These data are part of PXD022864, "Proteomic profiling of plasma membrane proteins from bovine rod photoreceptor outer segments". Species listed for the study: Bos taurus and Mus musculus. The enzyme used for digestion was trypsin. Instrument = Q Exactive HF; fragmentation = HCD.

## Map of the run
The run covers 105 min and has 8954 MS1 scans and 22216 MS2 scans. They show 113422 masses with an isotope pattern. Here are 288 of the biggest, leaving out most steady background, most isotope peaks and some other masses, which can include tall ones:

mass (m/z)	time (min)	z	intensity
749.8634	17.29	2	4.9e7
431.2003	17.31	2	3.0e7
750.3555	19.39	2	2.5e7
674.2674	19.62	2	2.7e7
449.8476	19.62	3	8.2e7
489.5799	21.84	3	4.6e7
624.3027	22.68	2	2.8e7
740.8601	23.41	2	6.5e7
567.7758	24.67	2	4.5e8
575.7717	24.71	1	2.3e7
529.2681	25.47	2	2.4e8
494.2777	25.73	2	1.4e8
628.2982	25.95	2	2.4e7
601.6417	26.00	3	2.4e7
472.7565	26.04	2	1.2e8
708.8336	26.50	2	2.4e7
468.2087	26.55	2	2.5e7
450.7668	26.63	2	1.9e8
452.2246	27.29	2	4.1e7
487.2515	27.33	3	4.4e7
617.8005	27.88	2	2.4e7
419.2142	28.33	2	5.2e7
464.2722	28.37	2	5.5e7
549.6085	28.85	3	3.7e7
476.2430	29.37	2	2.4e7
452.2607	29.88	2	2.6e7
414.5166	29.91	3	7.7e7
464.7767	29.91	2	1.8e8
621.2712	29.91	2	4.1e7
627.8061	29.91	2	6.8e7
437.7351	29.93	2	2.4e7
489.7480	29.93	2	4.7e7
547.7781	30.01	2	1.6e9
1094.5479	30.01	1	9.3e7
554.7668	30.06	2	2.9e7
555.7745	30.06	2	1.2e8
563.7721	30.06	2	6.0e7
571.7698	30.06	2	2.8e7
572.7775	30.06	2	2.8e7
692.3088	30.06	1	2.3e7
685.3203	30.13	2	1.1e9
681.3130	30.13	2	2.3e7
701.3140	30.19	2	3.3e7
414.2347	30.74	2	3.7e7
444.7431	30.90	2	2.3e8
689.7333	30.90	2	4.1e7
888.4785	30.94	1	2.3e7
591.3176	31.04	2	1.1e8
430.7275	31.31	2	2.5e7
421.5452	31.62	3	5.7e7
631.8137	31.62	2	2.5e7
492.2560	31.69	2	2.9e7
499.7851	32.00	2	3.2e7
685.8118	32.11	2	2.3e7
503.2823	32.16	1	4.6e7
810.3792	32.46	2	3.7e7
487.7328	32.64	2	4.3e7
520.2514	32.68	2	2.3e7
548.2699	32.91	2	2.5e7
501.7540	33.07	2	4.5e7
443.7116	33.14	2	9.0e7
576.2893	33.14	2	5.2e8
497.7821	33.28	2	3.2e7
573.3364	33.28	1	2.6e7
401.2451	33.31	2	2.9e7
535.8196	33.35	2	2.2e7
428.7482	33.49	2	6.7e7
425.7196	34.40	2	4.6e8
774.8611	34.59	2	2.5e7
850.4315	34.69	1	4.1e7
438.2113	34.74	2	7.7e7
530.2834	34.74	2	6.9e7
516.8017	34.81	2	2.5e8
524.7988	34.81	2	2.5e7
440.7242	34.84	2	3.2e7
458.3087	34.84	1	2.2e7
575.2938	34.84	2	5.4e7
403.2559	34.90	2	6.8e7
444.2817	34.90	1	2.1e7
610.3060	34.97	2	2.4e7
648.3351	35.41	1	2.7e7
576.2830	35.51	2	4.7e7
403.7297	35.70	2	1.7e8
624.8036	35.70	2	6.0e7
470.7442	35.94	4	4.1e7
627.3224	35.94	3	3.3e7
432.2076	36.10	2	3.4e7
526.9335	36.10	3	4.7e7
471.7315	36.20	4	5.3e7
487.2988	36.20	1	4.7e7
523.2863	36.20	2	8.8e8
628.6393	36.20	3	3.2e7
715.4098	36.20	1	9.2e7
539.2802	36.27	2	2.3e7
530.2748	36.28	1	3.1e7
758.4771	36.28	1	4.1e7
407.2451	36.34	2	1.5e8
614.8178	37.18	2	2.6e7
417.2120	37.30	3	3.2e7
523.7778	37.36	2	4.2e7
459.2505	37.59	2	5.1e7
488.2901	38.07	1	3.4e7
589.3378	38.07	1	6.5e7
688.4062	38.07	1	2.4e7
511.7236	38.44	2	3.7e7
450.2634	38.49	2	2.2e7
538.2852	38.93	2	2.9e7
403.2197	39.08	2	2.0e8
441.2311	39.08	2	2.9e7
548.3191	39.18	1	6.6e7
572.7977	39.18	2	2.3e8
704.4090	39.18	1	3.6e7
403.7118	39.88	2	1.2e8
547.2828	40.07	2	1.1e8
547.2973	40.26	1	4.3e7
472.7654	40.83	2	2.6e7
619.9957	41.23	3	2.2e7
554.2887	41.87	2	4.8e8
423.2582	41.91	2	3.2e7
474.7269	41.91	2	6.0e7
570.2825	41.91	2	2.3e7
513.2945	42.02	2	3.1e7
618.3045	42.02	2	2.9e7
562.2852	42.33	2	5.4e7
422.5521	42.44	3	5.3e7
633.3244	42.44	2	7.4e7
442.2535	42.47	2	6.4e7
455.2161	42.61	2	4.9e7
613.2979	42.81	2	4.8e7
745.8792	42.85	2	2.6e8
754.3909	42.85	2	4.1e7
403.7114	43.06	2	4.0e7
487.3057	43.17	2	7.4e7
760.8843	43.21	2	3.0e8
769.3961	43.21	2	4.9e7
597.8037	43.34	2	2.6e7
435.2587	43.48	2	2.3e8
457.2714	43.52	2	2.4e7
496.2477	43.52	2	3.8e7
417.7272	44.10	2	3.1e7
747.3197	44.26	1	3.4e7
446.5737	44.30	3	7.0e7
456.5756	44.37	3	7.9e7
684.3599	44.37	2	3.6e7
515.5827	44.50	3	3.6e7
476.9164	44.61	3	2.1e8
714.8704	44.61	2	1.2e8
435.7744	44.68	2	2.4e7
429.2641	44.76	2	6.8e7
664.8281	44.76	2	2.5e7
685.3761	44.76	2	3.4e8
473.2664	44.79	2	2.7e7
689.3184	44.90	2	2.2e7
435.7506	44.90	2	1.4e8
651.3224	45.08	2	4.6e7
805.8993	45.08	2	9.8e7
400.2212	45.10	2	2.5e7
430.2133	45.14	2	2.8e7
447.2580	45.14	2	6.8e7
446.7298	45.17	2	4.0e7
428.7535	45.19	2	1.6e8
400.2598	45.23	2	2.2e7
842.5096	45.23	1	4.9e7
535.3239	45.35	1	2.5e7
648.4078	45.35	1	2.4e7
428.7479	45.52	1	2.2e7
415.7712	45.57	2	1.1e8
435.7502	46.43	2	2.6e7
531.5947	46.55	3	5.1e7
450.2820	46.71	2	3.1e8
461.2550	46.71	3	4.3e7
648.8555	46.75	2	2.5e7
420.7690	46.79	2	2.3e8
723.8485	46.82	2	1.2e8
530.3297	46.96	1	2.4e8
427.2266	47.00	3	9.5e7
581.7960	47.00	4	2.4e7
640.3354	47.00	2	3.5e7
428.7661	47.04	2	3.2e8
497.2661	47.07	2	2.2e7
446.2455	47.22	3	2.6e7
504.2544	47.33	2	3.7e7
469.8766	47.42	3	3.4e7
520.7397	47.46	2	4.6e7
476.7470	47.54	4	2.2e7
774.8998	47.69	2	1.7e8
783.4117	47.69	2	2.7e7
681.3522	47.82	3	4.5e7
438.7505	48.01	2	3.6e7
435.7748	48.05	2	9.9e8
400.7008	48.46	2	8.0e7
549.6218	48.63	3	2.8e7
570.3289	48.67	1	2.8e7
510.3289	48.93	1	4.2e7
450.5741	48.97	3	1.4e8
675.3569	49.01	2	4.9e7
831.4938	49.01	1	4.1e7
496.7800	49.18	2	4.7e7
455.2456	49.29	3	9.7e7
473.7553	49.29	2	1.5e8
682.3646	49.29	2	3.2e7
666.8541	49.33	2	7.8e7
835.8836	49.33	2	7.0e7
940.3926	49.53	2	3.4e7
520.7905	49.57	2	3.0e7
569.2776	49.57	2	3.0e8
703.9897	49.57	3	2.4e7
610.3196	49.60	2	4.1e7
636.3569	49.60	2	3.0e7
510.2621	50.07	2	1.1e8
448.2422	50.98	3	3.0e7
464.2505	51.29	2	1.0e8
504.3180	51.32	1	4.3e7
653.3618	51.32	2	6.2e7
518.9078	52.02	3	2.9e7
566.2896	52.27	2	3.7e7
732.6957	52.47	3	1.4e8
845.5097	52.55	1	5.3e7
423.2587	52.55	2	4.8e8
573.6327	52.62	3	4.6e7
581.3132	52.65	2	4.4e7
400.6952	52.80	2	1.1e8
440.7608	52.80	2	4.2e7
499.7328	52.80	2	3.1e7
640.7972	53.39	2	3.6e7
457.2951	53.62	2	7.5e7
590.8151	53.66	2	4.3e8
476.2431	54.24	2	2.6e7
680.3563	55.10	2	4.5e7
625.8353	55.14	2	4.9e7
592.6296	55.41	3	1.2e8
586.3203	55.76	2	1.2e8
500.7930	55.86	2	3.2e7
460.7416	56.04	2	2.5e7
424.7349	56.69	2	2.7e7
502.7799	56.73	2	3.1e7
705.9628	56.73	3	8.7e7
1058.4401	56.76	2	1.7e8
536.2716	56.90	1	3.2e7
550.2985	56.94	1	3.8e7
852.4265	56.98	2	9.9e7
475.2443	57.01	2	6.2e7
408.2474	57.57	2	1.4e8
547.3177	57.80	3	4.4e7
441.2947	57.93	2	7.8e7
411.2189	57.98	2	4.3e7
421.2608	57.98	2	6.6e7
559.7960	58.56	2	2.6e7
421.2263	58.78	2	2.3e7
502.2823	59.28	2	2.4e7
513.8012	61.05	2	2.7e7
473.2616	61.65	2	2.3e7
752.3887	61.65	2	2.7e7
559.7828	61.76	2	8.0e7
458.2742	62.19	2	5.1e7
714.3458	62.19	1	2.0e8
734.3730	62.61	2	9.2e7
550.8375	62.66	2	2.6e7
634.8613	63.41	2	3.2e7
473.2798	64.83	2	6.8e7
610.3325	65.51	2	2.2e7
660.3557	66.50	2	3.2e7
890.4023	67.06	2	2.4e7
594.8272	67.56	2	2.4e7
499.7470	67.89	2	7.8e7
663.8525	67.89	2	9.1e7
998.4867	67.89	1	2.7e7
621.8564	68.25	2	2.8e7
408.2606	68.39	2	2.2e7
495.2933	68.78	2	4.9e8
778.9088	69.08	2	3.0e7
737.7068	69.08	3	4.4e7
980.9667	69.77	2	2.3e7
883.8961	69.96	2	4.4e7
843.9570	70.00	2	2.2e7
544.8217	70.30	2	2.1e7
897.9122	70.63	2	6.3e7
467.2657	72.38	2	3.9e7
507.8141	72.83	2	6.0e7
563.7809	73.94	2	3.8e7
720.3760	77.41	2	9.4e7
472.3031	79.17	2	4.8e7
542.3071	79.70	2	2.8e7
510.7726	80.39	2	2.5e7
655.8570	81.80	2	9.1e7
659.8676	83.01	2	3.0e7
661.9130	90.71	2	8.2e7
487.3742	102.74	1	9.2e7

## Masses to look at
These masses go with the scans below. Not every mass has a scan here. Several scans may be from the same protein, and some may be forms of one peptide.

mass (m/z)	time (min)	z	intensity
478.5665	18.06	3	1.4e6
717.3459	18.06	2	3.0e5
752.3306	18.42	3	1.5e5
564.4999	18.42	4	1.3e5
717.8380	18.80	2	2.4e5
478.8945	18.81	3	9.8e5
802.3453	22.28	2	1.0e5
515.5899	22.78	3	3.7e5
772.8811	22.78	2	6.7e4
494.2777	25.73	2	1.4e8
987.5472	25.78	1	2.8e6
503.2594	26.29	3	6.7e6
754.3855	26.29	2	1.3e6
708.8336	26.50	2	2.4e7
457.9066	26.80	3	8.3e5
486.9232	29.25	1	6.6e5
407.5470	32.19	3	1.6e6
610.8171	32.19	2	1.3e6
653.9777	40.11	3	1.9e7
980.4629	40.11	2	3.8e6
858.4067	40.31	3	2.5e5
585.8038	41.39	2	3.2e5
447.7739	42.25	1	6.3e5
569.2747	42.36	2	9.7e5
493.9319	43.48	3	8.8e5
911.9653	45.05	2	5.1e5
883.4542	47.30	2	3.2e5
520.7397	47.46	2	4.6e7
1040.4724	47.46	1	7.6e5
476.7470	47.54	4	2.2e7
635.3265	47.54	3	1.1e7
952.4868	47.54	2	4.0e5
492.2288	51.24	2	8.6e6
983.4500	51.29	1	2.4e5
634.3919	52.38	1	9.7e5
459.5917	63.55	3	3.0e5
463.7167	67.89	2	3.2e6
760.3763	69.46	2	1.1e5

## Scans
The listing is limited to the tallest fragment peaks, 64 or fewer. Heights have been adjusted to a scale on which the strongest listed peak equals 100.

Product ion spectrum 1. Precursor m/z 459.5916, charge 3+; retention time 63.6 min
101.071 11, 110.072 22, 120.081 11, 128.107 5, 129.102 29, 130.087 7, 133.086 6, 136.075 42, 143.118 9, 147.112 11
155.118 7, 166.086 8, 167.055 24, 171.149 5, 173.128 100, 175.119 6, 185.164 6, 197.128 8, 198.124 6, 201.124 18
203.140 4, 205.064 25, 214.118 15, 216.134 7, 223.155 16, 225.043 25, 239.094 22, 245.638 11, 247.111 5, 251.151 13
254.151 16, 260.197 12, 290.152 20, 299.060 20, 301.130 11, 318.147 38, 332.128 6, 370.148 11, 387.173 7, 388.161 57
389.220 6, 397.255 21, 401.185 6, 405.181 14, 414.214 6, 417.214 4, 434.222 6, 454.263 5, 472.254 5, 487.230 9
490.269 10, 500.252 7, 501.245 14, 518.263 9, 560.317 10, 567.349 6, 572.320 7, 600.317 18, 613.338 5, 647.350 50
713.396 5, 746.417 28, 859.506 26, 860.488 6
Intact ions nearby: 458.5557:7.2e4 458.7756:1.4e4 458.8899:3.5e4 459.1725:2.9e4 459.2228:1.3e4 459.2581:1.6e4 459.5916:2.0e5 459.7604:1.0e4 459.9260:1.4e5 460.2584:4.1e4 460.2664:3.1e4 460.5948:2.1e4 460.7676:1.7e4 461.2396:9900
Assignment: TVM[+15.9949]GILVSYHIK
Match probability: 0.99
Source protein: S-arrestin (Sag, P20443)
Identified fragments: 147.112 y1+, 260.197 y2+, 397.255 y3+, 560.317 y4+, 647.350 y5+, 746.417 y6+, 859.506 y7+, 201.124 b2+, 405.181 b4+, 518.263 b5+, 129.102 y1-H2O+, 130.087 y1-NH3+, 387.173 b4-H2O+, 454.263 b5-CH4SO+, 500.252 b5-H2O+, 567.349 b6-CH4SO+, 613.338 b6-H2O+, 173.128 a2+, 490.269 a5+, 205.064 internal M[+15.9949]G, 223.155 internal HI-CO, 247.111 internal VM[+15.9949], 251.151 internal HI, 301.130 internal YH, 318.147 internal M[+15.9949]GI, 370.148 internal SYH-H2O, 388.161 internal SYH, 414.214 internal YHI, 417.214 internal VM[+15.9949]GI, 487.230 internal VSYH, 501.245 internal SYHI, 110.072 imm(H), 136.075 imm(Y)

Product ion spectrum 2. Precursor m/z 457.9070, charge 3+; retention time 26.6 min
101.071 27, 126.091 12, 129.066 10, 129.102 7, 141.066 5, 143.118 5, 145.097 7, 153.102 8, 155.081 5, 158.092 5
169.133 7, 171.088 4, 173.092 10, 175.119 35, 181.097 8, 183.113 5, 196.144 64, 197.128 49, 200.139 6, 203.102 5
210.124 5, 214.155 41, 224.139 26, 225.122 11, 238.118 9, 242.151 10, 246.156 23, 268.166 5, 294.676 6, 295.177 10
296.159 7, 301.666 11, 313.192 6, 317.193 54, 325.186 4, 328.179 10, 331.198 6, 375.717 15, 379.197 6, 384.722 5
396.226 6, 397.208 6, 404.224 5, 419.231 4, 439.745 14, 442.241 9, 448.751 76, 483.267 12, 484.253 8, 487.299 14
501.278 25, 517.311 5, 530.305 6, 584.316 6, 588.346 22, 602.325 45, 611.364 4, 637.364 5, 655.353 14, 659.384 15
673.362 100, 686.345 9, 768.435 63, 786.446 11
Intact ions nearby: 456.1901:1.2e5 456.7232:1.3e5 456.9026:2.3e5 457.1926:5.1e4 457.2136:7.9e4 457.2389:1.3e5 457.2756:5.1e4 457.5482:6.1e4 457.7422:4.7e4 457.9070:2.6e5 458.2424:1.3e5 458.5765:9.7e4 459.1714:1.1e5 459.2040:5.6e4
Assignment: unassigned

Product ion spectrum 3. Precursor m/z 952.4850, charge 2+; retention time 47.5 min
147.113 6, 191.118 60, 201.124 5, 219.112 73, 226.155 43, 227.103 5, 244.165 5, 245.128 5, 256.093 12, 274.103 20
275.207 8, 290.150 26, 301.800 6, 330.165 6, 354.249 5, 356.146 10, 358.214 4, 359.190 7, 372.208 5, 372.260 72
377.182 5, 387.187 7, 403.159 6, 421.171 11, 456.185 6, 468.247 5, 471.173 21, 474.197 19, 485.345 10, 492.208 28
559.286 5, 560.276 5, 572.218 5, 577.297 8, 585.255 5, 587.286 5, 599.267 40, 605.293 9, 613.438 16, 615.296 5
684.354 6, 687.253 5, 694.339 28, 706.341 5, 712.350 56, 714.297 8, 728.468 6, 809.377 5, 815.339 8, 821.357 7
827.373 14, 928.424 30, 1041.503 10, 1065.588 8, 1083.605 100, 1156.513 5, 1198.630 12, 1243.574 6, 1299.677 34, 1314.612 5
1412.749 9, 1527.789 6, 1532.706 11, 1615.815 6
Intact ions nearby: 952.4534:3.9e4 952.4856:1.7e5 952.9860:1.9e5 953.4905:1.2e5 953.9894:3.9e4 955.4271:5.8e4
Assignment: AFASDITDPEEDKIPKK
Match probability: 0.99
Source protein: S-arrestin (Sag, P20443)
Identified fragments: 147.113 y1+, 275.207 y2+, 372.260 y3+, 485.345 y4+, 613.438 y5+, 728.468 y6+, 1083.605 y9+, 1198.630 y10+, 1299.677 y11+, 1412.749 y12+, 1527.789 y13+, 219.112 b2+, 290.150 b3+, 377.182 b4+, 492.208 b5+, 605.293 b6+, 706.341 b7+, 1532.706 b14+, 354.249 y3-H2O+, 1065.588 y9-H2O+, 474.197 b5-H2O+, 587.286 b6-H2O+, 191.118 a2+, 577.297 a6+, 226.155 internal PK, 227.103 internal PE, 256.093 internal ASD-H2O, 274.103 internal ASD, 330.165 internal DIT, 356.146 internal PEE, 387.187 internal ASDI, 421.171 internal FASD, 471.173 internal DPEE, 599.267 internal PEEDK, 712.350 internal PEEDKI

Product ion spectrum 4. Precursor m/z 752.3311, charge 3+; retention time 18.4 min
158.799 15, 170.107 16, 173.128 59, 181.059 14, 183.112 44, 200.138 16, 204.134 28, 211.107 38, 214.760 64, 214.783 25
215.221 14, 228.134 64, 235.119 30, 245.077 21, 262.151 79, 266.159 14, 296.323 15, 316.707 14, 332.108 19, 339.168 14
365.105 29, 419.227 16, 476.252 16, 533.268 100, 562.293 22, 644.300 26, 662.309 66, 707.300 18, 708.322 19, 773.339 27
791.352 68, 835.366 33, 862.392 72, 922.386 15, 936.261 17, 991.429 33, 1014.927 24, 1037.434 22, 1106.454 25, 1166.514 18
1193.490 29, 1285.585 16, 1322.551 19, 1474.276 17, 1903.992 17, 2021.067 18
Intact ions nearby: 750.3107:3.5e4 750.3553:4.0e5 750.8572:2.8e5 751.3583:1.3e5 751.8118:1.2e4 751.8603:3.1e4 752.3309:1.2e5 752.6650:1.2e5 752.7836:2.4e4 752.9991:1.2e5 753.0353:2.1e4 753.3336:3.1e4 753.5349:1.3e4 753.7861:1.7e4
Assignment: LNPHKDNDGASDEAEEGGSQGK
Match probability: 0.99
Source protein: Protein phosphatase 1B (Ppm1b, Q99NF7)
Identified fragments: 204.134 y2+, 419.227 y4+, 476.252 y5+, 533.268 y6+, 662.309 y7+, 791.352 y8+, 862.392 y9+, 991.429 y10+, 1106.454 y11+, 1193.490 y12+, 228.134 b2+, 644.300 y7-H2O+, 773.339 y8-H2O+, 211.107 b2-NH3+, 200.138 a2+, 235.119 internal PH, 245.077 internal DE, 266.159 internal HK, 332.108 internal SDE

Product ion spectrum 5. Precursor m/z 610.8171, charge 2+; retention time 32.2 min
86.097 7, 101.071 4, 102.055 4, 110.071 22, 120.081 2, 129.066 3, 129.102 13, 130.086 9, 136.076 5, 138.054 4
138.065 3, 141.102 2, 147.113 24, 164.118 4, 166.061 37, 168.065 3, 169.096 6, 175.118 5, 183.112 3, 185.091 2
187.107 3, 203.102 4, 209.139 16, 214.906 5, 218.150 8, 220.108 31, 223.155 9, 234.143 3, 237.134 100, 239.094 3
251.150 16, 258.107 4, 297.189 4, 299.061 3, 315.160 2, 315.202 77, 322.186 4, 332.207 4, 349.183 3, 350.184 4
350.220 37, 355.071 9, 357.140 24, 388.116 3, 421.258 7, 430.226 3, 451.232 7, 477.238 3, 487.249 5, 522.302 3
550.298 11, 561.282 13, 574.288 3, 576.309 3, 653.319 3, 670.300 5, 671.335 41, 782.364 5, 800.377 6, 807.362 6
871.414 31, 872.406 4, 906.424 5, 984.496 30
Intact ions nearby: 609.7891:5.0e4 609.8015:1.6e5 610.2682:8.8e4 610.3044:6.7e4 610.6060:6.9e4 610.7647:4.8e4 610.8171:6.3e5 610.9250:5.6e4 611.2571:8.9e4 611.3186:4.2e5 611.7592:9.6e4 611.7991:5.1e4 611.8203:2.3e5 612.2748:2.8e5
Assignment: VHLAEPSGDPAK
Match probability: 0.99
Source protein: 14 kDa phosphohistidine phosphatase (Phpt1, Q9DAK9)
Identified fragments: 147.113 y1+, 218.150 y2+, 315.202 y3+, 430.226 y4+, 487.249 y5+, 574.288 y6+, 671.335 y7+, 800.377 y8+, 871.414 y9+, 984.496 y10+, 561.282 y11++, 237.134 b2+, 350.220 b3+, 421.258 b4+, 550.298 b5+, 906.424 b9+, 129.102 y1-H2O+, 130.086 y1-NH3+, 297.189 y3-H2O+, 653.319 y7-H2O+, 782.364 y8-H2O+, 332.207 b3-H2O+, 209.139 a2+, 522.302 a5+, 141.102 internal PA-CO, 169.096 internal PA, 185.091 internal PS, 223.155 internal HL-CO, 251.150 internal HL, 322.186 internal HLA, 357.140 internal PSGD, 451.232 internal HLAE, 86.097 imm(L/I), 102.055 imm(E), 110.071 imm(H)

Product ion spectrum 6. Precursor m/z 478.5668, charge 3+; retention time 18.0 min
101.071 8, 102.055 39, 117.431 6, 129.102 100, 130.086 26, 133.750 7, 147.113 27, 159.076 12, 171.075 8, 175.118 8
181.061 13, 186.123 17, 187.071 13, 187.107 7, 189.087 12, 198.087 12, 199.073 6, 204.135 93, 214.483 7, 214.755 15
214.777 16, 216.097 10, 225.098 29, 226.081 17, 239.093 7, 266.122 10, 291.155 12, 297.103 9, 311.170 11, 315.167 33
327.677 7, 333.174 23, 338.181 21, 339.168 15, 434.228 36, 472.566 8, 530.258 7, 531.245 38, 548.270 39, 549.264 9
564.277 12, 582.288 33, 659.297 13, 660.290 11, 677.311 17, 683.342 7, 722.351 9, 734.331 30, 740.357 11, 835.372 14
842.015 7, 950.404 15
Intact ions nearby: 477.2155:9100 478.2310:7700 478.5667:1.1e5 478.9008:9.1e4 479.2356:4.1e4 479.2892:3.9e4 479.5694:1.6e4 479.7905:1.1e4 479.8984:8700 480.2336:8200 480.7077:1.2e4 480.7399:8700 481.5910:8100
Assignment: QNLKDTGENTEGK
Match probability: 0.99
Source protein: S-arrestin (Sag, P20443)
Identified fragments: 147.113 y1+, 204.135 y2+, 333.174 y3+, 434.228 y4+, 548.270 y5+, 677.311 y6+, 734.331 y7+, 835.372 y8+, 950.404 y9+, 129.102 y1-H2O+, 130.086 y1-NH3+, 186.123 y2-H2O+, 187.107 y2-NH3+, 315.167 y3-H2O+, 530.258 y5-H2O+, 531.245 y5-NH3+, 266.122 y5-NH3++, 659.297 y6-H2O+, 660.290 y6-NH3+, 225.098 b2-H2O+, 226.081 b2-NH3+, 338.181 b3-H2O+, 339.168 b3-NH3+, 582.288 b5-NH3+, 291.155 b5-H2O++, 683.342 b6-NH3+, 740.357 b7-NH3+, 101.071 a1+, 472.566 prec-H2O+++, 159.076 internal TG, 187.071 internal GE, 198.087 internal NT-H2O, 216.097 internal NT, 102.055 imm(E)

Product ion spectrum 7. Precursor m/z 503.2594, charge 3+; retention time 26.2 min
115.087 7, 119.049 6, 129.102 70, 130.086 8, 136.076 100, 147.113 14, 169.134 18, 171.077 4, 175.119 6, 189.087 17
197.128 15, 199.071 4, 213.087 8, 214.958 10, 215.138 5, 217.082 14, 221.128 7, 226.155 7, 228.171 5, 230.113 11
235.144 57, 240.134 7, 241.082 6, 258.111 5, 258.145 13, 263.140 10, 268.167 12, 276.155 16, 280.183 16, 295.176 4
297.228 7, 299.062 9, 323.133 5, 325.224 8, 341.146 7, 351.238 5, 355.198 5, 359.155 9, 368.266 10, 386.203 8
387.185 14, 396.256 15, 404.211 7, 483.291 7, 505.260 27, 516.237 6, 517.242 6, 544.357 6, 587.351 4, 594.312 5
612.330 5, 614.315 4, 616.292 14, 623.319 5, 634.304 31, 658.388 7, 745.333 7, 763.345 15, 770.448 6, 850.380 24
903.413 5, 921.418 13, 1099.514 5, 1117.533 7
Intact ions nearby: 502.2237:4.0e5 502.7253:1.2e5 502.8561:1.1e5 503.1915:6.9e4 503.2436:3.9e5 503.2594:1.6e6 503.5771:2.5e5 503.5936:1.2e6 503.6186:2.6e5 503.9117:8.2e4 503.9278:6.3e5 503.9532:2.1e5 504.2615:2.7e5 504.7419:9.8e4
Assignment: YVKPVASEETQEK
Match probability: 0.99
Source protein: S-arrestin (Sag, P20443)
Identified fragments: 147.113 y1+, 276.155 y2+, 404.211 y3+, 505.260 y4+, 634.304 y5+, 763.345 y6+, 850.380 y7+, 921.418 y8+, 1117.533 y10+, 623.319 y11++, 263.140 b2+, 587.351 b5+, 658.388 b6+, 129.102 y1-H2O+, 130.086 y1-NH3+, 258.145 y2-H2O+, 386.203 y3-H2O+, 387.185 y3-NH3+, 616.292 y5-H2O+, 745.333 y6-H2O+, 903.413 y8-H2O+, 1099.514 y10-H2O+, 614.315 y11-H2O++, 235.144 a2+, 169.134 internal PV-CO, 189.087 internal SE-CO, 197.128 internal PV, 199.071 internal SE-H2O, 217.082 internal SE, 226.155 internal KP, 228.171 internal VK, 230.113 internal TQ, 268.167 internal PVA, 325.224 internal VKP, 341.146 internal ETQ-H2O, 355.198 internal PVAS, 359.155 internal ETQ, 136.076 imm(Y)

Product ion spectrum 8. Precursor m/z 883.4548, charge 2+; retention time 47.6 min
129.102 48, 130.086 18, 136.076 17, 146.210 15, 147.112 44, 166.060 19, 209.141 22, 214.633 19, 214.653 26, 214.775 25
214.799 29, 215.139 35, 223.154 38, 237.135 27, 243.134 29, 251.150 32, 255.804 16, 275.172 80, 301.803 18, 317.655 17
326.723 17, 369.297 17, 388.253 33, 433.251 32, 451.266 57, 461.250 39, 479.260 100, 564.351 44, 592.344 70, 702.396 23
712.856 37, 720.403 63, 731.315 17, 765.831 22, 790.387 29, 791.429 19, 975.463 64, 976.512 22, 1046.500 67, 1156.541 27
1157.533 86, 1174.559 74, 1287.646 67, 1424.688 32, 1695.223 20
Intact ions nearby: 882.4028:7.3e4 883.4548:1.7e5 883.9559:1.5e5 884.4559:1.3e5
Assignment: EIVHLQAGQCGNQIGAK
Match probability: 0.50
Close rivals: EIVHIQAGQCGNQIGAK, 0.50
These differ only by I and L, which have the same mass.
Source protein: Tubulin beta-5 chain (Tubb5, P99024) (or a close relative)
Identified fragments (best match): 147.112 y1+, 275.172 y3+, 388.253 y4+, 790.387 y8+, 975.463 y10+, 1046.500 y11+, 1174.559 y12+, 1287.646 y13+, 1424.688 y14+, 712.856 y14++, 243.134 b2+, 479.260 b4+, 592.344 b5+, 720.403 b6+, 976.512 b9+, 129.102 y1-H2O+, 130.086 y1-NH3+, 1157.533 y12-NH3+, 461.250 b4-H2O+, 702.396 b6-H2O+, 215.139 a2+, 451.266 a4+, 564.351 a5+, 209.141 internal VH-CO, 223.154 internal HL-CO, 237.135 internal VH, 251.150 internal HL

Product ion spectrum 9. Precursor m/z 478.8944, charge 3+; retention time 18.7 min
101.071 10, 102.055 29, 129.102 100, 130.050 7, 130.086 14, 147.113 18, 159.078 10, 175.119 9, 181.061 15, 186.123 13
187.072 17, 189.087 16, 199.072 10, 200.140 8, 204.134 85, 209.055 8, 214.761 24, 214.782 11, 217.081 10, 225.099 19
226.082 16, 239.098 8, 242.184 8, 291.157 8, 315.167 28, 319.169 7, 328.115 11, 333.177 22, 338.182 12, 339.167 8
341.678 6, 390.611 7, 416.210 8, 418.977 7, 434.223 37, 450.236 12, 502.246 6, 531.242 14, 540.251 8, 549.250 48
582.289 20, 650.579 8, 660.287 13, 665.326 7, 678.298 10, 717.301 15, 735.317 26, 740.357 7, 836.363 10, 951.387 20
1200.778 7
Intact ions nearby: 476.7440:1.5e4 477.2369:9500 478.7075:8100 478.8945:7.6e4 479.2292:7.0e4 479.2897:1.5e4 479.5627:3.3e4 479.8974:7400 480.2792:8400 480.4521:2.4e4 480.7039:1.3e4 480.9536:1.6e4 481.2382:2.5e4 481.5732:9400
Compared with scan 6, this peptide measures about 0.98 Da heavier. Shared peaks include scan 6's y1+, y2+, y3+ and y4+. Shifted by that mass: scan 6's y5+ to 549.250, y6+ to 678.298, y7+ to 735.317, y8+ to 836.363, y9+ to 951.387.
Assignment: QNLKDTGEN[+0.9840]TEGK
Match probability: 0.99
Source protein: S-arrestin (Sag, P20443)
Identified fragments: 147.113 y1+, 204.134 y2+, 333.177 y3+, 434.223 y4+, 549.250 y5+, 678.298 y6+, 735.317 y7+, 836.363 y8+, 951.387 y9+, 540.251 y10++, 129.102 y1-H2O+, 130.086 y1-NH3+, 186.123 y2-H2O+, 315.167 y3-H2O+, 416.210 y4-H2O+, 531.242 y5-H2O+, 660.287 y6-H2O+, 717.301 y7-H2O+, 225.099 b2-H2O+, 226.082 b2-NH3+, 338.182 b3-H2O+, 339.167 b3-NH3+, 582.289 b5-NH3+, 291.157 b5-H2O++, 341.678 b6-H2O++, 740.357 b7-NH3+, 101.071 a1+, 159.078 internal TG, 187.072 internal GE, 189.087 internal DT-CO, 199.072 internal DT-H2O, 217.081 internal DT, 242.184 internal LK, 102.055 imm(E)

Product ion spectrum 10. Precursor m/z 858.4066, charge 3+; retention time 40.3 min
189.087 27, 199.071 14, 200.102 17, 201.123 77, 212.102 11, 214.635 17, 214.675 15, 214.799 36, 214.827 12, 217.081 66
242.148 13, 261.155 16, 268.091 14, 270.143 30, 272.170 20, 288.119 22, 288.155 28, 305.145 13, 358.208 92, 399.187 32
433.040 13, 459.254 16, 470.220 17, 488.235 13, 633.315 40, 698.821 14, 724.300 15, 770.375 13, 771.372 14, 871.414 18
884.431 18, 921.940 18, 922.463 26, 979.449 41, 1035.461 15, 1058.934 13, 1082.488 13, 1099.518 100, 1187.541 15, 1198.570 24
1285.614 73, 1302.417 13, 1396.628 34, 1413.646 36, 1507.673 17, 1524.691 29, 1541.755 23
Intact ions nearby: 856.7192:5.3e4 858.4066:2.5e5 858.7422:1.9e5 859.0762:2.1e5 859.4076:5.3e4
Assignment: SLSEAQDTSLQQSVSQNHSSTPNK
Match probability: 0.99
Source protein: Deoxynucleotidyltransferase terminal-interacting protein 2 (Dnttip2, Q8R2M2)
Identified fragments: 261.155 y2+, 358.208 y3+, 459.254 y4+, 633.315 y6+, 770.375 y7+, 884.431 y8+, 1099.518 y10+, 1198.570 y11+, 1285.614 y12+, 1413.646 y13+, 1541.755 y14+, 771.372 y14++, 871.414 y16++, 921.940 y17++, 979.449 y18++, 201.123 b2+, 288.155 b3+, 488.235 b5+, 1082.488 y10-NH3+, 1396.628 y13-NH3+, 698.821 y13-NH3++, 1524.691 y14-NH3+, 270.143 b3-H2O+, 399.187 b4-H2O+, 470.220 b5-H2O+, 189.087 internal TS, 199.071 internal SE-H2O, 200.102 internal AQ, 212.102 internal PN, 217.081 internal SE, 242.148 internal LQ, 288.119 internal SEA

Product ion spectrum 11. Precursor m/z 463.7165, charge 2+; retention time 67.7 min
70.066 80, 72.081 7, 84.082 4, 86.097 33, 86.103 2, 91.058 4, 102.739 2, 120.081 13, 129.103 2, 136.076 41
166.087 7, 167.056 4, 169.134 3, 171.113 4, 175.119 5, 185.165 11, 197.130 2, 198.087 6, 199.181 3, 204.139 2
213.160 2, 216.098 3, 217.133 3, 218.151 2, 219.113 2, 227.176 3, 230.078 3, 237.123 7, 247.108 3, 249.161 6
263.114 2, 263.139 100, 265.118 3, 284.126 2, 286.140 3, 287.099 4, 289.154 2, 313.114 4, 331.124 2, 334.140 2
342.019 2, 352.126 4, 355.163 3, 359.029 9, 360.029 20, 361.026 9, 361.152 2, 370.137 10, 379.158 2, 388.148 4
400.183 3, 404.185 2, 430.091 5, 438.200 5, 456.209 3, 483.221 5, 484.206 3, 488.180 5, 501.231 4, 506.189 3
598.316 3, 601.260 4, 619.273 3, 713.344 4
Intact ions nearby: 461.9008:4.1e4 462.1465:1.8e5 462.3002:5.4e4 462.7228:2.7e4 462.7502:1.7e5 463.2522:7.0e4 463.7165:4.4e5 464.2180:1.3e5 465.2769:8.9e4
Assignment: LGDNTYPF
Match probability: 0.98
Source protein: S-arrestin (Sag, P20443)
Identified fragments: 166.087 y1+, 263.139 y2+, 171.113 b2+, 286.140 b3+, 400.183 b4+, 501.231 b5+, 483.221 b5-H2O+, 484.206 b5-NH3+, 198.087 internal NT-H2O, 216.098 internal NT, 230.078 internal DN, 237.123 internal TY-CO, 247.108 internal TY-H2O, 265.118 internal TY, 287.099 internal GDN, 313.114 internal DNT-H2O, 331.124 internal DNT, 388.148 internal GDNT, 70.066 imm(P), 86.097 imm(L/I), 120.081 imm(F), 136.076 imm(Y)

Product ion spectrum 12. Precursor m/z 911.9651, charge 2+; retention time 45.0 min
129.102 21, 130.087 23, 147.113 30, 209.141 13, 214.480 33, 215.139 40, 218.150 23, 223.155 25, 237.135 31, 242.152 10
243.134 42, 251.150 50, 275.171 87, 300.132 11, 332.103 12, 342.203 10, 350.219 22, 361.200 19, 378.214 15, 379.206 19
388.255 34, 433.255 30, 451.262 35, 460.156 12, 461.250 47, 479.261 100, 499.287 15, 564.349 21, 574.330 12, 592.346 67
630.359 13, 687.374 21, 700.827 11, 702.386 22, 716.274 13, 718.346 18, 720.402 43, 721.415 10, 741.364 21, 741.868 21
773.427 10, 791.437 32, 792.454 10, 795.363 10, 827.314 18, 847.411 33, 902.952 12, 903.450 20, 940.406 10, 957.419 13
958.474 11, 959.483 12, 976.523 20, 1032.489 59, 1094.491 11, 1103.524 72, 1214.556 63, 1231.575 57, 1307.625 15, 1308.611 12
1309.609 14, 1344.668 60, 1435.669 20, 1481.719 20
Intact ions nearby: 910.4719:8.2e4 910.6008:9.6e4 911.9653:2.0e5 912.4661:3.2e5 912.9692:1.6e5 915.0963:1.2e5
Assignment: EIVHLQAGQC[+57.0215]GNQIGAK
Match probability: 0.50
Close rivals: EIVHIQAGQC[+57.0215]GNQIGAK, 0.50
These differ only by I and L, which have the same mass.
Source protein: Tubulin beta-5 chain (Tubb5, P99024) (or a close relative)
Identified fragments (best match): 147.113 y1+, 218.150 y2+, 275.171 y3+, 388.255 y4+, 630.359 y6+, 687.374 y7+, 847.411 y8+, 1032.489 y10+, 1103.524 y11+, 1231.575 y12+, 1344.668 y13+, 1481.719 y14+, 741.364 y14++, 243.134 b2+, 342.203 b3+, 479.261 b4+, 592.346 b5+, 720.402 b6+, 791.437 b7+, 976.523 b9+, 1307.625 b12+, 1435.669 b13+, 718.346 b13++, 129.102 y1-H2O+, 130.087 y1-NH3+, 499.287 y5-NH3+, 1214.556 y12-NH3+, 461.250 b4-H2O+, 574.330 b5-H2O+, 702.386 b6-H2O+, 773.427 b7-H2O+, 959.483 b9-NH3+, 215.139 a2+, 564.349 a5+, 902.952 prec-H2O++, 903.450 prec-NH3++, 209.141 internal VH-CO, 223.155 internal HL-CO, 237.135 internal VH, 242.152 internal LQ, 251.150 internal HL, 300.132 internal GNQ, 332.103 internal C[+57.0215]GN, 350.219 internal IVH, 379.206 internal HLQ, 741.868 y14++ M+1

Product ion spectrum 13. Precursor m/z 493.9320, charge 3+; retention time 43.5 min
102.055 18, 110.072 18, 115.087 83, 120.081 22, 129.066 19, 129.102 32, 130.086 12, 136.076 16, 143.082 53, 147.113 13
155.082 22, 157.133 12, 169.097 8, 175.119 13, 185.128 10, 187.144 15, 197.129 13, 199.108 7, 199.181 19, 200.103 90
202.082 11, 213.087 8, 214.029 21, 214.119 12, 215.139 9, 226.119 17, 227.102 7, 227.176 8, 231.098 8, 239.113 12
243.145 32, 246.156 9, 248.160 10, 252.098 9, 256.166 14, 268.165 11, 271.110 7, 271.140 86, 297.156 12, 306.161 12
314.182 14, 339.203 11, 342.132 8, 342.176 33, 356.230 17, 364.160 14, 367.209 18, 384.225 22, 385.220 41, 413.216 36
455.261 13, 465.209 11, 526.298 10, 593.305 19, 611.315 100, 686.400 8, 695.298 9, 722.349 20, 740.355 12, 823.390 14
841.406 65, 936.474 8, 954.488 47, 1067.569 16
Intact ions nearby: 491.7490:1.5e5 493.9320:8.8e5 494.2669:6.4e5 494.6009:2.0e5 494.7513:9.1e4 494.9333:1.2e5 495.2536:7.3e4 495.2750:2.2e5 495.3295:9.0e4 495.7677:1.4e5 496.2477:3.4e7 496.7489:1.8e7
Assignment: AAGAAAIITEPEHTK
Match probability: 0.99
Source protein: Protein RCC2 (Rcc2, Q8BK67)
Identified fragments: 147.113 y1+, 248.160 y2+, 385.220 y3+, 611.315 y5+, 306.161 y5++, 740.355 y6+, 841.406 y7+, 954.488 y8+, 1067.569 y9+, 143.082 b2+, 200.103 b3+, 271.140 b4+, 342.176 b5+, 413.216 b6+, 526.298 b7+, 129.102 y1-H2O+, 130.086 y1-NH3+, 367.209 y3-H2O+, 593.305 y5-H2O+, 297.156 y5-H2O++, 722.349 y6-H2O+, 823.390 y7-H2O+, 936.474 y8-H2O+, 115.087 a2+, 243.145 a4+, 314.182 a5+, 129.066 internal AG, 157.133 internal AI-CO, 185.128 internal AI, 187.144 internal IT-CO, 197.129 internal IT-H2O, 199.108 internal EP-CO, 199.181 internal II-CO, 213.087 internal TE-H2O, 214.119 internal AAA, 215.139 internal IT, 227.102 internal EP, 227.176 internal II, 231.098 internal TE, 239.113 internal HT, 256.166 internal AAI, 364.160 internal PEH, 465.209 internal PEHT, 102.055 imm(E), 110.072 imm(H)

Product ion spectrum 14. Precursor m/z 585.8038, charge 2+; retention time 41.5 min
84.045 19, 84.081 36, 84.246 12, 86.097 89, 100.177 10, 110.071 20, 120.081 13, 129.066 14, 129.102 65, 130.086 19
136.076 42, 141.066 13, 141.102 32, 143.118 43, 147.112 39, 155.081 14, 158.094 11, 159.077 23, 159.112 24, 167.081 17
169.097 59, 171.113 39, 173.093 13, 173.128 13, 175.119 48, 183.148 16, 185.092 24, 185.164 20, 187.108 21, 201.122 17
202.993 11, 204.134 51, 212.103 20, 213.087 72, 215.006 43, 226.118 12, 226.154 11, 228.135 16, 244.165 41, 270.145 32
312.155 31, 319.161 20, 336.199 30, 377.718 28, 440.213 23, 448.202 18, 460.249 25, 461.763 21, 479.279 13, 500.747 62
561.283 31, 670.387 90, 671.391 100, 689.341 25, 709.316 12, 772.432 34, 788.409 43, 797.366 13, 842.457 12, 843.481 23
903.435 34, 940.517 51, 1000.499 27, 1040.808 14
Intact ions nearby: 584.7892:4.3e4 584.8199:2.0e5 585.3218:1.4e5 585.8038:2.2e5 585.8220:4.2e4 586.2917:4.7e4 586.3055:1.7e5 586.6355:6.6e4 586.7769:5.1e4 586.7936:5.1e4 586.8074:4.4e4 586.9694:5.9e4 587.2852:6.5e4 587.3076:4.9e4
Assignment: VAPDVQIEDGK
Match probability: 0.99
Source protein: SUMO-activating enzyme subunit 2 (Uba2, Q9Z1F9)
Identified fragments: 147.112 y1+, 204.134 y2+, 319.161 y3+, 448.202 y4+, 561.283 y5+, 689.341 y6+, 788.409 y7+, 903.435 y8+, 1000.499 y9+, 500.747 y9++, 171.113 b2+, 129.102 y1-H2O+, 130.086 y1-NH3+, 187.108 y2-NH3+, 143.118 a2+, 312.155 internal PDV, 440.213 internal PDVQ, 84.045 imm(E-H2O), 84.081 imm(K-NH3), 86.097 imm(L/I)

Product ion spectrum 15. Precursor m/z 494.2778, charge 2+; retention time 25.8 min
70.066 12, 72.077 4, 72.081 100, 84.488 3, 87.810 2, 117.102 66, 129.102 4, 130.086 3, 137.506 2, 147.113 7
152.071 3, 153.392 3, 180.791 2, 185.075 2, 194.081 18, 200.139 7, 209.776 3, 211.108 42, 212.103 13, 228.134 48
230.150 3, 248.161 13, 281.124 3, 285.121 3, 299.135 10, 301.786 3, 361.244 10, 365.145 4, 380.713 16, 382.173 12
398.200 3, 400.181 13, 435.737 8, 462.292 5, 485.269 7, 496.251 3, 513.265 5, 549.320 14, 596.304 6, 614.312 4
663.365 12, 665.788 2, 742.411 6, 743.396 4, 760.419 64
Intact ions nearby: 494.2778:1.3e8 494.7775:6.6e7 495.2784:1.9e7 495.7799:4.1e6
Assignment: VQPNSTLTK
Match probability: 0.99
Source protein: S-arrestin (Sag, P20443)
Identified fragments: 147.113 y1+, 248.161 y2+, 361.244 y3+, 462.292 y4+, 549.320 y5+, 663.365 y6+, 760.419 y7+, 380.713 y7++, 228.134 b2+, 129.102 y1-H2O+, 130.086 y1-NH3+, 230.150 y2-H2O+, 742.411 y7-H2O+, 743.396 y7-NH3+, 435.737 y8-H2O++, 211.108 b2-NH3+, 200.139 a2+, 485.269 prec-H2O++, 212.103 internal PN, 281.124 internal PNS-H2O, 299.135 internal PNS, 400.181 internal PNST, 513.265 internal PNSTL, 614.312 internal PNSTLT, 70.066 imm(P), 72.081 imm(V)

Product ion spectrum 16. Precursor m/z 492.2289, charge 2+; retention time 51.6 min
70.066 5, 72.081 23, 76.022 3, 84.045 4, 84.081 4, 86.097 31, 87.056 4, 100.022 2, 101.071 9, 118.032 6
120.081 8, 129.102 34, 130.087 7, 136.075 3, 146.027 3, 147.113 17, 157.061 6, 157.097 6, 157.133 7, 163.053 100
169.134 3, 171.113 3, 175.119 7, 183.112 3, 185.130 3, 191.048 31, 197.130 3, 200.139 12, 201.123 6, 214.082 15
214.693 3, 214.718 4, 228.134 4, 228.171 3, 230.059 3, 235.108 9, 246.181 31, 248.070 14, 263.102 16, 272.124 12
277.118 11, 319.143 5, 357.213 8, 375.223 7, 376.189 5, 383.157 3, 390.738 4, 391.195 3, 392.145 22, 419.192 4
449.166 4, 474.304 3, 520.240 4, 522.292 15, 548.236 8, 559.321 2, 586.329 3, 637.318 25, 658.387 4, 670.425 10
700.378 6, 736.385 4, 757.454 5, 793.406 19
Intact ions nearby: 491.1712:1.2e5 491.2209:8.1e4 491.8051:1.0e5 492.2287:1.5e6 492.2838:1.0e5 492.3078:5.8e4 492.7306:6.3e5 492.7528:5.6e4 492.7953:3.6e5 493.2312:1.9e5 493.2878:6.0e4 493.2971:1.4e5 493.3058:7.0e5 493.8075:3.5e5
Assignment: SCGVDFEVK
Match probability: 0.99
Source protein: S-arrestin (Sag, P20443)
Identified fragments: 147.113 y1+, 246.181 y2+, 375.223 y3+, 522.292 y4+, 637.318 y5+, 736.385 y6+, 793.406 y7+, 191.048 b2+, 248.070 b3+, 129.102 y1-H2O+, 130.087 y1-NH3+, 228.171 y2-H2O+, 357.213 y3-H2O+, 230.059 b3-H2O+, 163.053 a2+, 157.097 internal GV, 235.108 internal DF-CO, 263.102 internal DF, 272.124 internal GVD, 277.118 internal FE, 376.189 internal FEV, 392.145 internal DFE, 419.192 internal GVDF, 72.081 imm(V), 84.045 imm(E-H2O), 84.081 imm(K-NH3), 120.081 imm(F)

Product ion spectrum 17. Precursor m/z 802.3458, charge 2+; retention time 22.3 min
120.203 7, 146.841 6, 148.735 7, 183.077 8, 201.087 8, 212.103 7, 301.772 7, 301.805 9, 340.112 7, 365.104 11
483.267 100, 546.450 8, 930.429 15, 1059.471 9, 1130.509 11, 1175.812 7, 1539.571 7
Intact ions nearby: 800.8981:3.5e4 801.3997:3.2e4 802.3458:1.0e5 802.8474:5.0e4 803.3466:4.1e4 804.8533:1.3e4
Assignment: EAGSEAESSSADPGPGR
Match probability: 0.90
Source protein: Ribosomal RNA processing protein 1 homolog A (Rrp1, P56183)
Identified fragments: 483.267 y5+, 930.429 y10+, 1059.471 y11+, 1130.509 y12+, 201.087 b2+, 183.077 b2-H2O+, 212.103 internal GPG

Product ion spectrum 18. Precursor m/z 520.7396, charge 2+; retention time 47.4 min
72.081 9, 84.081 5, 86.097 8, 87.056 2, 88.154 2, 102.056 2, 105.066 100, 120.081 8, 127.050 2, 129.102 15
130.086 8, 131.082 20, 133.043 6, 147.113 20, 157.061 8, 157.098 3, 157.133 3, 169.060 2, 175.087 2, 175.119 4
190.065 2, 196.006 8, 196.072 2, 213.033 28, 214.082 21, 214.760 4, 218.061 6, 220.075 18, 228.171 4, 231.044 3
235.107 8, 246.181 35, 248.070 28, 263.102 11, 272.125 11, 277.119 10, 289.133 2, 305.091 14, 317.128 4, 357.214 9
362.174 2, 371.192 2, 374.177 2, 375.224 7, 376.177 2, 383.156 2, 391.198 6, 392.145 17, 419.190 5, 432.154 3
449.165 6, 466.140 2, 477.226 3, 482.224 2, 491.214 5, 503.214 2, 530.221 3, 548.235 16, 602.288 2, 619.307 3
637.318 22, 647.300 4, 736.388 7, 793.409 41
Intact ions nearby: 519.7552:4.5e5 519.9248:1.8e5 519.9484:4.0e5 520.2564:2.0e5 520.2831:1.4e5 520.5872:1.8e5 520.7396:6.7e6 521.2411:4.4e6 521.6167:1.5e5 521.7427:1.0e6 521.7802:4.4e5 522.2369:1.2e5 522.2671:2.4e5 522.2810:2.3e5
Against scan 16, this peptide measures about 57.02 Da heavier. Recurring here: scan 16's y1+, y2+, y3+, y5+, y6+ and y7+. Shifted by that mass: scan 16's b2+ to 248.070, b3+ to 305.091.
Assignment: SC[+57.0215]GVDFEVK
Match probability: 0.99
Source protein: S-arrestin (Sag, P20443)
Identified fragments: 147.113 y1+, 246.181 y2+, 375.224 y3+, 637.318 y5+, 736.388 y6+, 793.409 y7+, 477.226 y8++, 248.070 b2+, 305.091 b3+, 129.102 y1-H2O+, 130.086 y1-NH3+, 228.171 y2-H2O+, 357.214 y3-H2O+, 619.307 y5-H2O+, 220.075 a2+, 272.125 internal GVD, 317.128 internal C[+57.0215]GV, 362.174 internal VDF, 392.145 internal DFE, 419.190 internal GVDF, 432.154 internal C[+57.0215]GVD, 491.214 internal VDFE, 72.081 imm(V), 84.081 imm(K-NH3), 102.056 imm(E), 120.081 imm(F), 133.043 imm(C(cam))

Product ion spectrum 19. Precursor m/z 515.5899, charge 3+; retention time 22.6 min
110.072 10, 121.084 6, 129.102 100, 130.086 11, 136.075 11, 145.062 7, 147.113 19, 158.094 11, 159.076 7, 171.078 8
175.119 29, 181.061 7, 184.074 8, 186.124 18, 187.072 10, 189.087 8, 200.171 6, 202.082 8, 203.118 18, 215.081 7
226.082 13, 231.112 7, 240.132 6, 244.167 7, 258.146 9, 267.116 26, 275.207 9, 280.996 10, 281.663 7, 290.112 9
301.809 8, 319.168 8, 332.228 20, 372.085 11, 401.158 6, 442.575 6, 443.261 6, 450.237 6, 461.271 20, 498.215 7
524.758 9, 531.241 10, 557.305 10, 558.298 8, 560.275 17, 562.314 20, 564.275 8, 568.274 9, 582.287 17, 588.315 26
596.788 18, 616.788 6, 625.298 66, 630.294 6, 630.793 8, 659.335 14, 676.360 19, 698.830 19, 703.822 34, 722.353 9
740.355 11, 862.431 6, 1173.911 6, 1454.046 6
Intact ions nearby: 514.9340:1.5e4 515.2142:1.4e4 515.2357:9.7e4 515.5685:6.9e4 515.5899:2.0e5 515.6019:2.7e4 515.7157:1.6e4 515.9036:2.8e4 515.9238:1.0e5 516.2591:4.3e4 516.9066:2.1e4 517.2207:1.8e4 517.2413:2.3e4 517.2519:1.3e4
Assignment: [-17.0265]-QNLKDTGENTEGKK
Match probability: 0.99
Source protein: S-arrestin (Sag, P20443)
Identified fragments: 147.113 y1+, 275.207 y2+, 332.228 y3+, 461.271 y4+, 562.314 y5+, 281.663 y5++, 676.360 y6+, 862.431 y8+, 226.082 b2+, 582.287 b5+, 740.355 b7+, 129.102 y1-H2O+, 130.086 y1-NH3+, 443.261 y4-H2O+, 659.335 y6-NH3+, 531.241 y10-NH3++, 450.237 b4-NH3+, 564.275 b5-H2O+

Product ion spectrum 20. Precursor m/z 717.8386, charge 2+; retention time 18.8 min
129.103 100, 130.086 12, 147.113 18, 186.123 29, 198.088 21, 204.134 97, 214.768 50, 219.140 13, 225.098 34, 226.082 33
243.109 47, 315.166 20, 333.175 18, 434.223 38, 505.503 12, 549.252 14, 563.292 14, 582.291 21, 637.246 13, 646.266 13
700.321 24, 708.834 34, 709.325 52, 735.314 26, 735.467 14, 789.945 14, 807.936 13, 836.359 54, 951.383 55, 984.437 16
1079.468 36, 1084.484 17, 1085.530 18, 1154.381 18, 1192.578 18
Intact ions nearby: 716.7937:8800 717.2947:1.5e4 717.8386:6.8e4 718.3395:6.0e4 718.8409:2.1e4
The same neutral mass as scan 9, in a different charge state and at about the same time. Shared peaks include scan 9's y1+, y2+, y3+, y4+, y5+, y7+, y8+ and y9+.
Assignment: QNLKDTGEN[+0.9840]TEGK
Match probability: 0.99
Source protein: S-arrestin (Sag, P20443)
Identified fragments: 147.113 y1+, 204.134 y2+, 333.175 y3+, 434.223 y4+, 549.252 y5+, 735.314 y7+, 836.359 y8+, 951.383 y9+, 1079.468 y10+, 1192.578 y11+, 243.109 b2+, 129.103 y1-H2O+, 130.086 y1-NH3+, 186.123 y2-H2O+, 315.166 y3-H2O+, 225.098 b2-H2O+, 226.082 b2-NH3+, 582.291 b5-NH3+, 984.437 b9-NH3+, 1084.484 b10-H2O+, 708.834 prec-H2O++, 709.325 prec-NH3++

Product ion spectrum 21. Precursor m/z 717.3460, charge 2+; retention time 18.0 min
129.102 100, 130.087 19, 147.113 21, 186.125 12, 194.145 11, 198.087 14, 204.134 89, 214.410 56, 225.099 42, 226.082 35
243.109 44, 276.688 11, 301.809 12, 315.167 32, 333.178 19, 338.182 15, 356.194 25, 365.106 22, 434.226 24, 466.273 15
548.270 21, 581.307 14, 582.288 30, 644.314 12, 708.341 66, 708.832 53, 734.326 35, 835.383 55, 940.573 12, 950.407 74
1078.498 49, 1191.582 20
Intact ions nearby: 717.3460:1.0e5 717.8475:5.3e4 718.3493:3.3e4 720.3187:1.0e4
The same neutral mass as scan 6, in a different charge state and at about the same time. Shared peaks include scan 6's y1+, y2+, y3+, y4+, y5+, y7+, y8+ and y9+.
Assignment: QNLKDTGENTEGK
Match probability: 0.99
Source protein: S-arrestin (Sag, P20443)
Identified fragments: 147.113 y1+, 204.134 y2+, 333.178 y3+, 434.226 y4+, 548.270 y5+, 734.326 y7+, 835.383 y8+, 950.407 y9+, 1078.498 y10+, 1191.582 y11+, 243.109 b2+, 356.194 b3+, 129.102 y1-H2O+, 130.087 y1-NH3+, 186.125 y2-H2O+, 315.167 y3-H2O+, 644.314 y12-H2O++, 225.099 b2-H2O+, 226.082 b2-NH3+, 338.182 b3-H2O+, 466.273 b4-H2O+, 581.307 b5-H2O+, 582.288 b5-NH3+, 708.341 prec-H2O++, 708.832 prec-NH3++

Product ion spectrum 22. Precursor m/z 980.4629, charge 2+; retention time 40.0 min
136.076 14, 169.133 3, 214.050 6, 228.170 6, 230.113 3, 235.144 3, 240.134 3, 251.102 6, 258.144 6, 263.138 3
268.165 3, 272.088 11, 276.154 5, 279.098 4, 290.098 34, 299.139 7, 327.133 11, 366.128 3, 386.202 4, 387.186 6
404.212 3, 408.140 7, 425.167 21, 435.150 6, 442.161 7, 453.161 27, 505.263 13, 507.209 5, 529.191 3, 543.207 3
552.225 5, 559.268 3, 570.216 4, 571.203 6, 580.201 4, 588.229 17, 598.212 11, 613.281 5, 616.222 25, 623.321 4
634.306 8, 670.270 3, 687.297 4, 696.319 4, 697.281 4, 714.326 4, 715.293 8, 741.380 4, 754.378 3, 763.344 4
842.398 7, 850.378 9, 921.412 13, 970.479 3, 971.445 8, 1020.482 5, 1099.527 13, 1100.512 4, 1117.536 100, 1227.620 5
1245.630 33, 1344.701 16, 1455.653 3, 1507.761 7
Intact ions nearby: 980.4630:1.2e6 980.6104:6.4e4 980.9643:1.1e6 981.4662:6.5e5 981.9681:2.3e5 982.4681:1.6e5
Compared with scan 7, the neutral mass is about 452.15 Da heavier. Shared peaks include that scan's y3+, y4+, y5+, y6+, y7+, y8+, y10+ and y11++. Moved by the same mass: that scan's b2+ to 715.293 (b6+ here).
Assignment: SSDYYVKPVASEETQEK
Match probability: 0.99
Source protein: S-arrestin (Sag, P20443)
Identified fragments: 276.154 y2+, 404.212 y3+, 505.263 y4+, 634.306 y5+, 763.344 y6+, 850.378 y7+, 921.412 y8+, 1020.482 y9+, 1117.536 y10+, 559.268 y10++, 1245.630 y11+, 623.321 y11++, 1344.701 y12+, 1507.761 y13+, 754.378 y13++, 290.098 b3+, 453.161 b4+, 616.222 b5+, 715.293 b6+, 1455.653 b13+, 258.144 y2-H2O+, 386.202 y3-H2O+, 387.186 y3-NH3+, 1099.527 y10-H2O+, 1100.512 y10-NH3+, 1227.620 y11-H2O+, 272.088 b3-H2O+, 435.150 b4-H2O+, 598.212 b5-H2O+, 697.281 b6-H2O+, 425.167 a4+, 588.229 a5+, 687.297 a6+, 971.445 prec-H2O++, 228.170 internal VK, 230.113 internal TQ, 235.144 internal YV-CO, 251.102 internal DY-CO, 263.138 internal YV, 268.165 internal PVA, 279.098 internal DY, 299.139 internal YY-CO, 327.133 internal YY, 366.128 internal SDY, 442.161 internal DYY, 529.191 internal SDYY, 613.281 internal PVASEE, 136.076 imm(Y)

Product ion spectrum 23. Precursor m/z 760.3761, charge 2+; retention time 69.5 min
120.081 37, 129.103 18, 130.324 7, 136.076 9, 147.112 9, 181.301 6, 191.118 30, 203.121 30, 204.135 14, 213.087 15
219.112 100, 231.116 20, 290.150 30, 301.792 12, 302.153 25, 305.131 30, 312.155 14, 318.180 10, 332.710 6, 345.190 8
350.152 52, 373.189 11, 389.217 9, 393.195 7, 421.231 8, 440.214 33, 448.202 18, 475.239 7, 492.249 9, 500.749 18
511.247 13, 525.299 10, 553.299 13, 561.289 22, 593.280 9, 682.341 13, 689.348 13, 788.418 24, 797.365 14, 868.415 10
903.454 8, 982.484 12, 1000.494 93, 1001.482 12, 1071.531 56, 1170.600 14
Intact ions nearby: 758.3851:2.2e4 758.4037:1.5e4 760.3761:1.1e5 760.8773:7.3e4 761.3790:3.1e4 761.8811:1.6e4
Compared with scan 14, the neutral mass is about 349.14 Da heavier. Recurring here: scan 14's y2+, y4+, y5+, y6+, y7+, y8+, y9+ and y9++.
Assignment: FAMVAPDVQIEDGK
Match probability: 0.99
Source protein: SUMO-activating enzyme subunit 2 (Uba2, Q9Z1F9)
Identified fragments: 147.112 y1+, 204.135 y2+, 448.202 y4+, 561.289 y5+, 689.348 y6+, 788.418 y7+, 903.454 y8+, 1000.494 y9+, 500.749 y9++, 1071.531 y10+, 1170.600 y11+, 219.112 b2+, 350.152 b3+, 129.103 y1-H2O+, 982.484 y9-H2O+, 191.118 a2+, 203.121 internal MV-CO, 213.087 internal PD, 231.116 internal MV, 302.153 internal AMV, 312.155 internal PDV, 373.189 internal AMVA, 440.214 internal PDVQ, 553.299 internal PDVQI, 682.341 internal PDVQIE, 120.081 imm(F)

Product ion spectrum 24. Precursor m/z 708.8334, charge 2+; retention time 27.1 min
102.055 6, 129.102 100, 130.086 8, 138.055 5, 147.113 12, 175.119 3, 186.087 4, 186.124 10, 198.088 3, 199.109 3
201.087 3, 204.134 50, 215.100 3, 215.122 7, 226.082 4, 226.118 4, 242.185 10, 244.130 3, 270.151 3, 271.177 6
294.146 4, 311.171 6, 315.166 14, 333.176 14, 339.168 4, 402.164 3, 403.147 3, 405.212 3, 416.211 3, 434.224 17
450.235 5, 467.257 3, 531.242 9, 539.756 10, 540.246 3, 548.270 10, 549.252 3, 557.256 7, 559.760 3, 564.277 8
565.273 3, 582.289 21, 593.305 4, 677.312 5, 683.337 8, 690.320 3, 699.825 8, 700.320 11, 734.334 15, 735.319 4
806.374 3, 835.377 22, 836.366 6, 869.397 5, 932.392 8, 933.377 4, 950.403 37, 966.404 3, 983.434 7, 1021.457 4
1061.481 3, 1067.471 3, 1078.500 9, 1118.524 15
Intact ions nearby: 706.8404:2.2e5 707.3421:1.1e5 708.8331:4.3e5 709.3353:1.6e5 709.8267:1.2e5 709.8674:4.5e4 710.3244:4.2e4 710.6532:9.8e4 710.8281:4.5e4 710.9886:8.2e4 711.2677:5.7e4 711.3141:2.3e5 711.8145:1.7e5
Against scan 21, this peptide measures about 17.03 Da lighter. Recurring here: scan 21's y2+, y3+, y4+, y5+, y7+, y8+, y9+ and y10+. Shifted by that mass: that scan's b2+ to 226.082, b3+ to 339.168.
Assignment: [-17.0265]-QNLKDTGENTEGK
Match probability: 0.99
Source protein: S-arrestin (Sag, P20443)
Identified fragments: 147.113 y1+, 204.134 y2+, 333.176 y3+, 434.224 y4+, 548.270 y5+, 677.312 y6+, 734.334 y7+, 835.377 y8+, 950.403 y9+, 1078.500 y10+, 539.756 y10++, 226.082 b2+, 339.168 b3+, 467.257 b4+, 582.289 b5+, 683.337 b6+, 869.397 b8+, 983.434 b9+, 129.102 y1-H2O+, 130.086 y1-NH3+, 186.124 y2-H2O+, 315.166 y3-H2O+, 416.211 y4-H2O+, 531.242 y5-NH3+, 932.392 y9-H2O+, 933.377 y9-NH3+, 1061.481 y10-NH3+, 450.235 b4-NH3+, 564.277 b5-H2O+, 966.404 b9-NH3+, 1067.471 b10-NH3+, 198.088 a2+, 311.171 a3+, 699.825 prec-H2O++, 700.320 prec-NH3++, 242.185 internal LK, 244.130 internal KD, 402.164 internal TGEN, 403.147 internal DTGE, 102.055 imm(E)

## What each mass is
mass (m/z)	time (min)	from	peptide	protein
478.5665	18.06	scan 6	QNLKDTGENTEGK	Sag
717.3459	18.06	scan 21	QNLKDTGENTEGK	Sag
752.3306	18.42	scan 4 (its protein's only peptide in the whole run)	LNPHKDNDGASDEAEEGGSQGK	Ppm1b (rests on one peptide)
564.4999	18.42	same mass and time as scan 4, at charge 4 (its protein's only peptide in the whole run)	LNPHKDNDGASDEAEEGGSQGK	Ppm1b (rests on one peptide)
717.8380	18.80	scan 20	QNLKDTGEN[+0.9840]TEGK	Sag
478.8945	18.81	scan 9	QNLKDTGEN[+0.9840]TEGK	Sag
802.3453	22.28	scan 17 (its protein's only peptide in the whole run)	EAGSEAESSSADPGPGR	Rrp1 (rests on one peptide)
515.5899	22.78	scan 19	[-17.0265]-QNLKDTGENTEGKK	Sag
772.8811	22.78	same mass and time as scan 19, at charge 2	[-17.0265]-QNLKDTGENTEGKK	Sag
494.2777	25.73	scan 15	VQPNSTLTK	Sag
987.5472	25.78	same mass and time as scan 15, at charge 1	VQPNSTLTK	Sag
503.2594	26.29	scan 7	YVKPVASEETQEK	Sag
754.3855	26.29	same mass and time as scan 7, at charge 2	YVKPVASEETQEK	Sag
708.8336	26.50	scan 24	[-17.0265]-QNLKDTGENTEGK	Sag
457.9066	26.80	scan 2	unknown	-
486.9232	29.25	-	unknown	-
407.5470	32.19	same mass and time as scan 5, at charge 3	VHLAEPSGDPAK	Phpt1
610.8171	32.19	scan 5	VHLAEPSGDPAK	Phpt1
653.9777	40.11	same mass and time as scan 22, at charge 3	SSDYYVKPVASEETQEK	Sag
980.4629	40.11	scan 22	SSDYYVKPVASEETQEK	Sag
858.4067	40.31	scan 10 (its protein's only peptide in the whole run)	SLSEAQDTSLQQSVSQNHSSTPNK	Dnttip2 (rests on one peptide)
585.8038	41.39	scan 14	VAPDVQIEDGK	Uba2
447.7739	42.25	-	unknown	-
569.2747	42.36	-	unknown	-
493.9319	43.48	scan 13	AAGAAAIITEPEHTK	Rcc2
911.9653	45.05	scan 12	EIVHLQAGQC[+57.0215]GNQIGAK (I or L uncertain)	Tubb5 (or a close relative)
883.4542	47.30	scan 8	EIVHLQAGQCGNQIGAK (I or L uncertain)	Tubb5 (or a close relative)
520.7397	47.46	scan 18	SC[+57.0215]GVDFEVK	Sag
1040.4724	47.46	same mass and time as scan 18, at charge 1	SC[+57.0215]GVDFEVK	Sag
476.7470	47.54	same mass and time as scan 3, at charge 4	AFASDITDPEEDKIPKK	Sag
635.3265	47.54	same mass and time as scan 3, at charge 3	AFASDITDPEEDKIPKK	Sag
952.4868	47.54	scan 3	AFASDITDPEEDKIPKK	Sag
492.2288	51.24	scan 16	SCGVDFEVK	Sag
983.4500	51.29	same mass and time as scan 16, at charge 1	SCGVDFEVK	Sag
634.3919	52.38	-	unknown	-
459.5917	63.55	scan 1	TVM[+15.9949]GILVSYHIK	Sag
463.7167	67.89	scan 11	LGDNTYPF	Sag
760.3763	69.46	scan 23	FAMVAPDVQIEDGK	Uba2

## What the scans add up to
- Scans 1, 3, 6, 7, 9, 11, 15, 16, 18, 19, 20, 21, 22 and 24: 9 peptides of S-arrestin (Sag, P20443). These scans cover residues 112-119, 143-168, 252-277, 320-331 and 382-395 of its 403 residues.
- Scans 14 and 23: 2 peptides of SUMO-activating enzyme subunit 2 (Uba2, Q9Z1F9). These scans cover residues 471-484 of its 638 residues.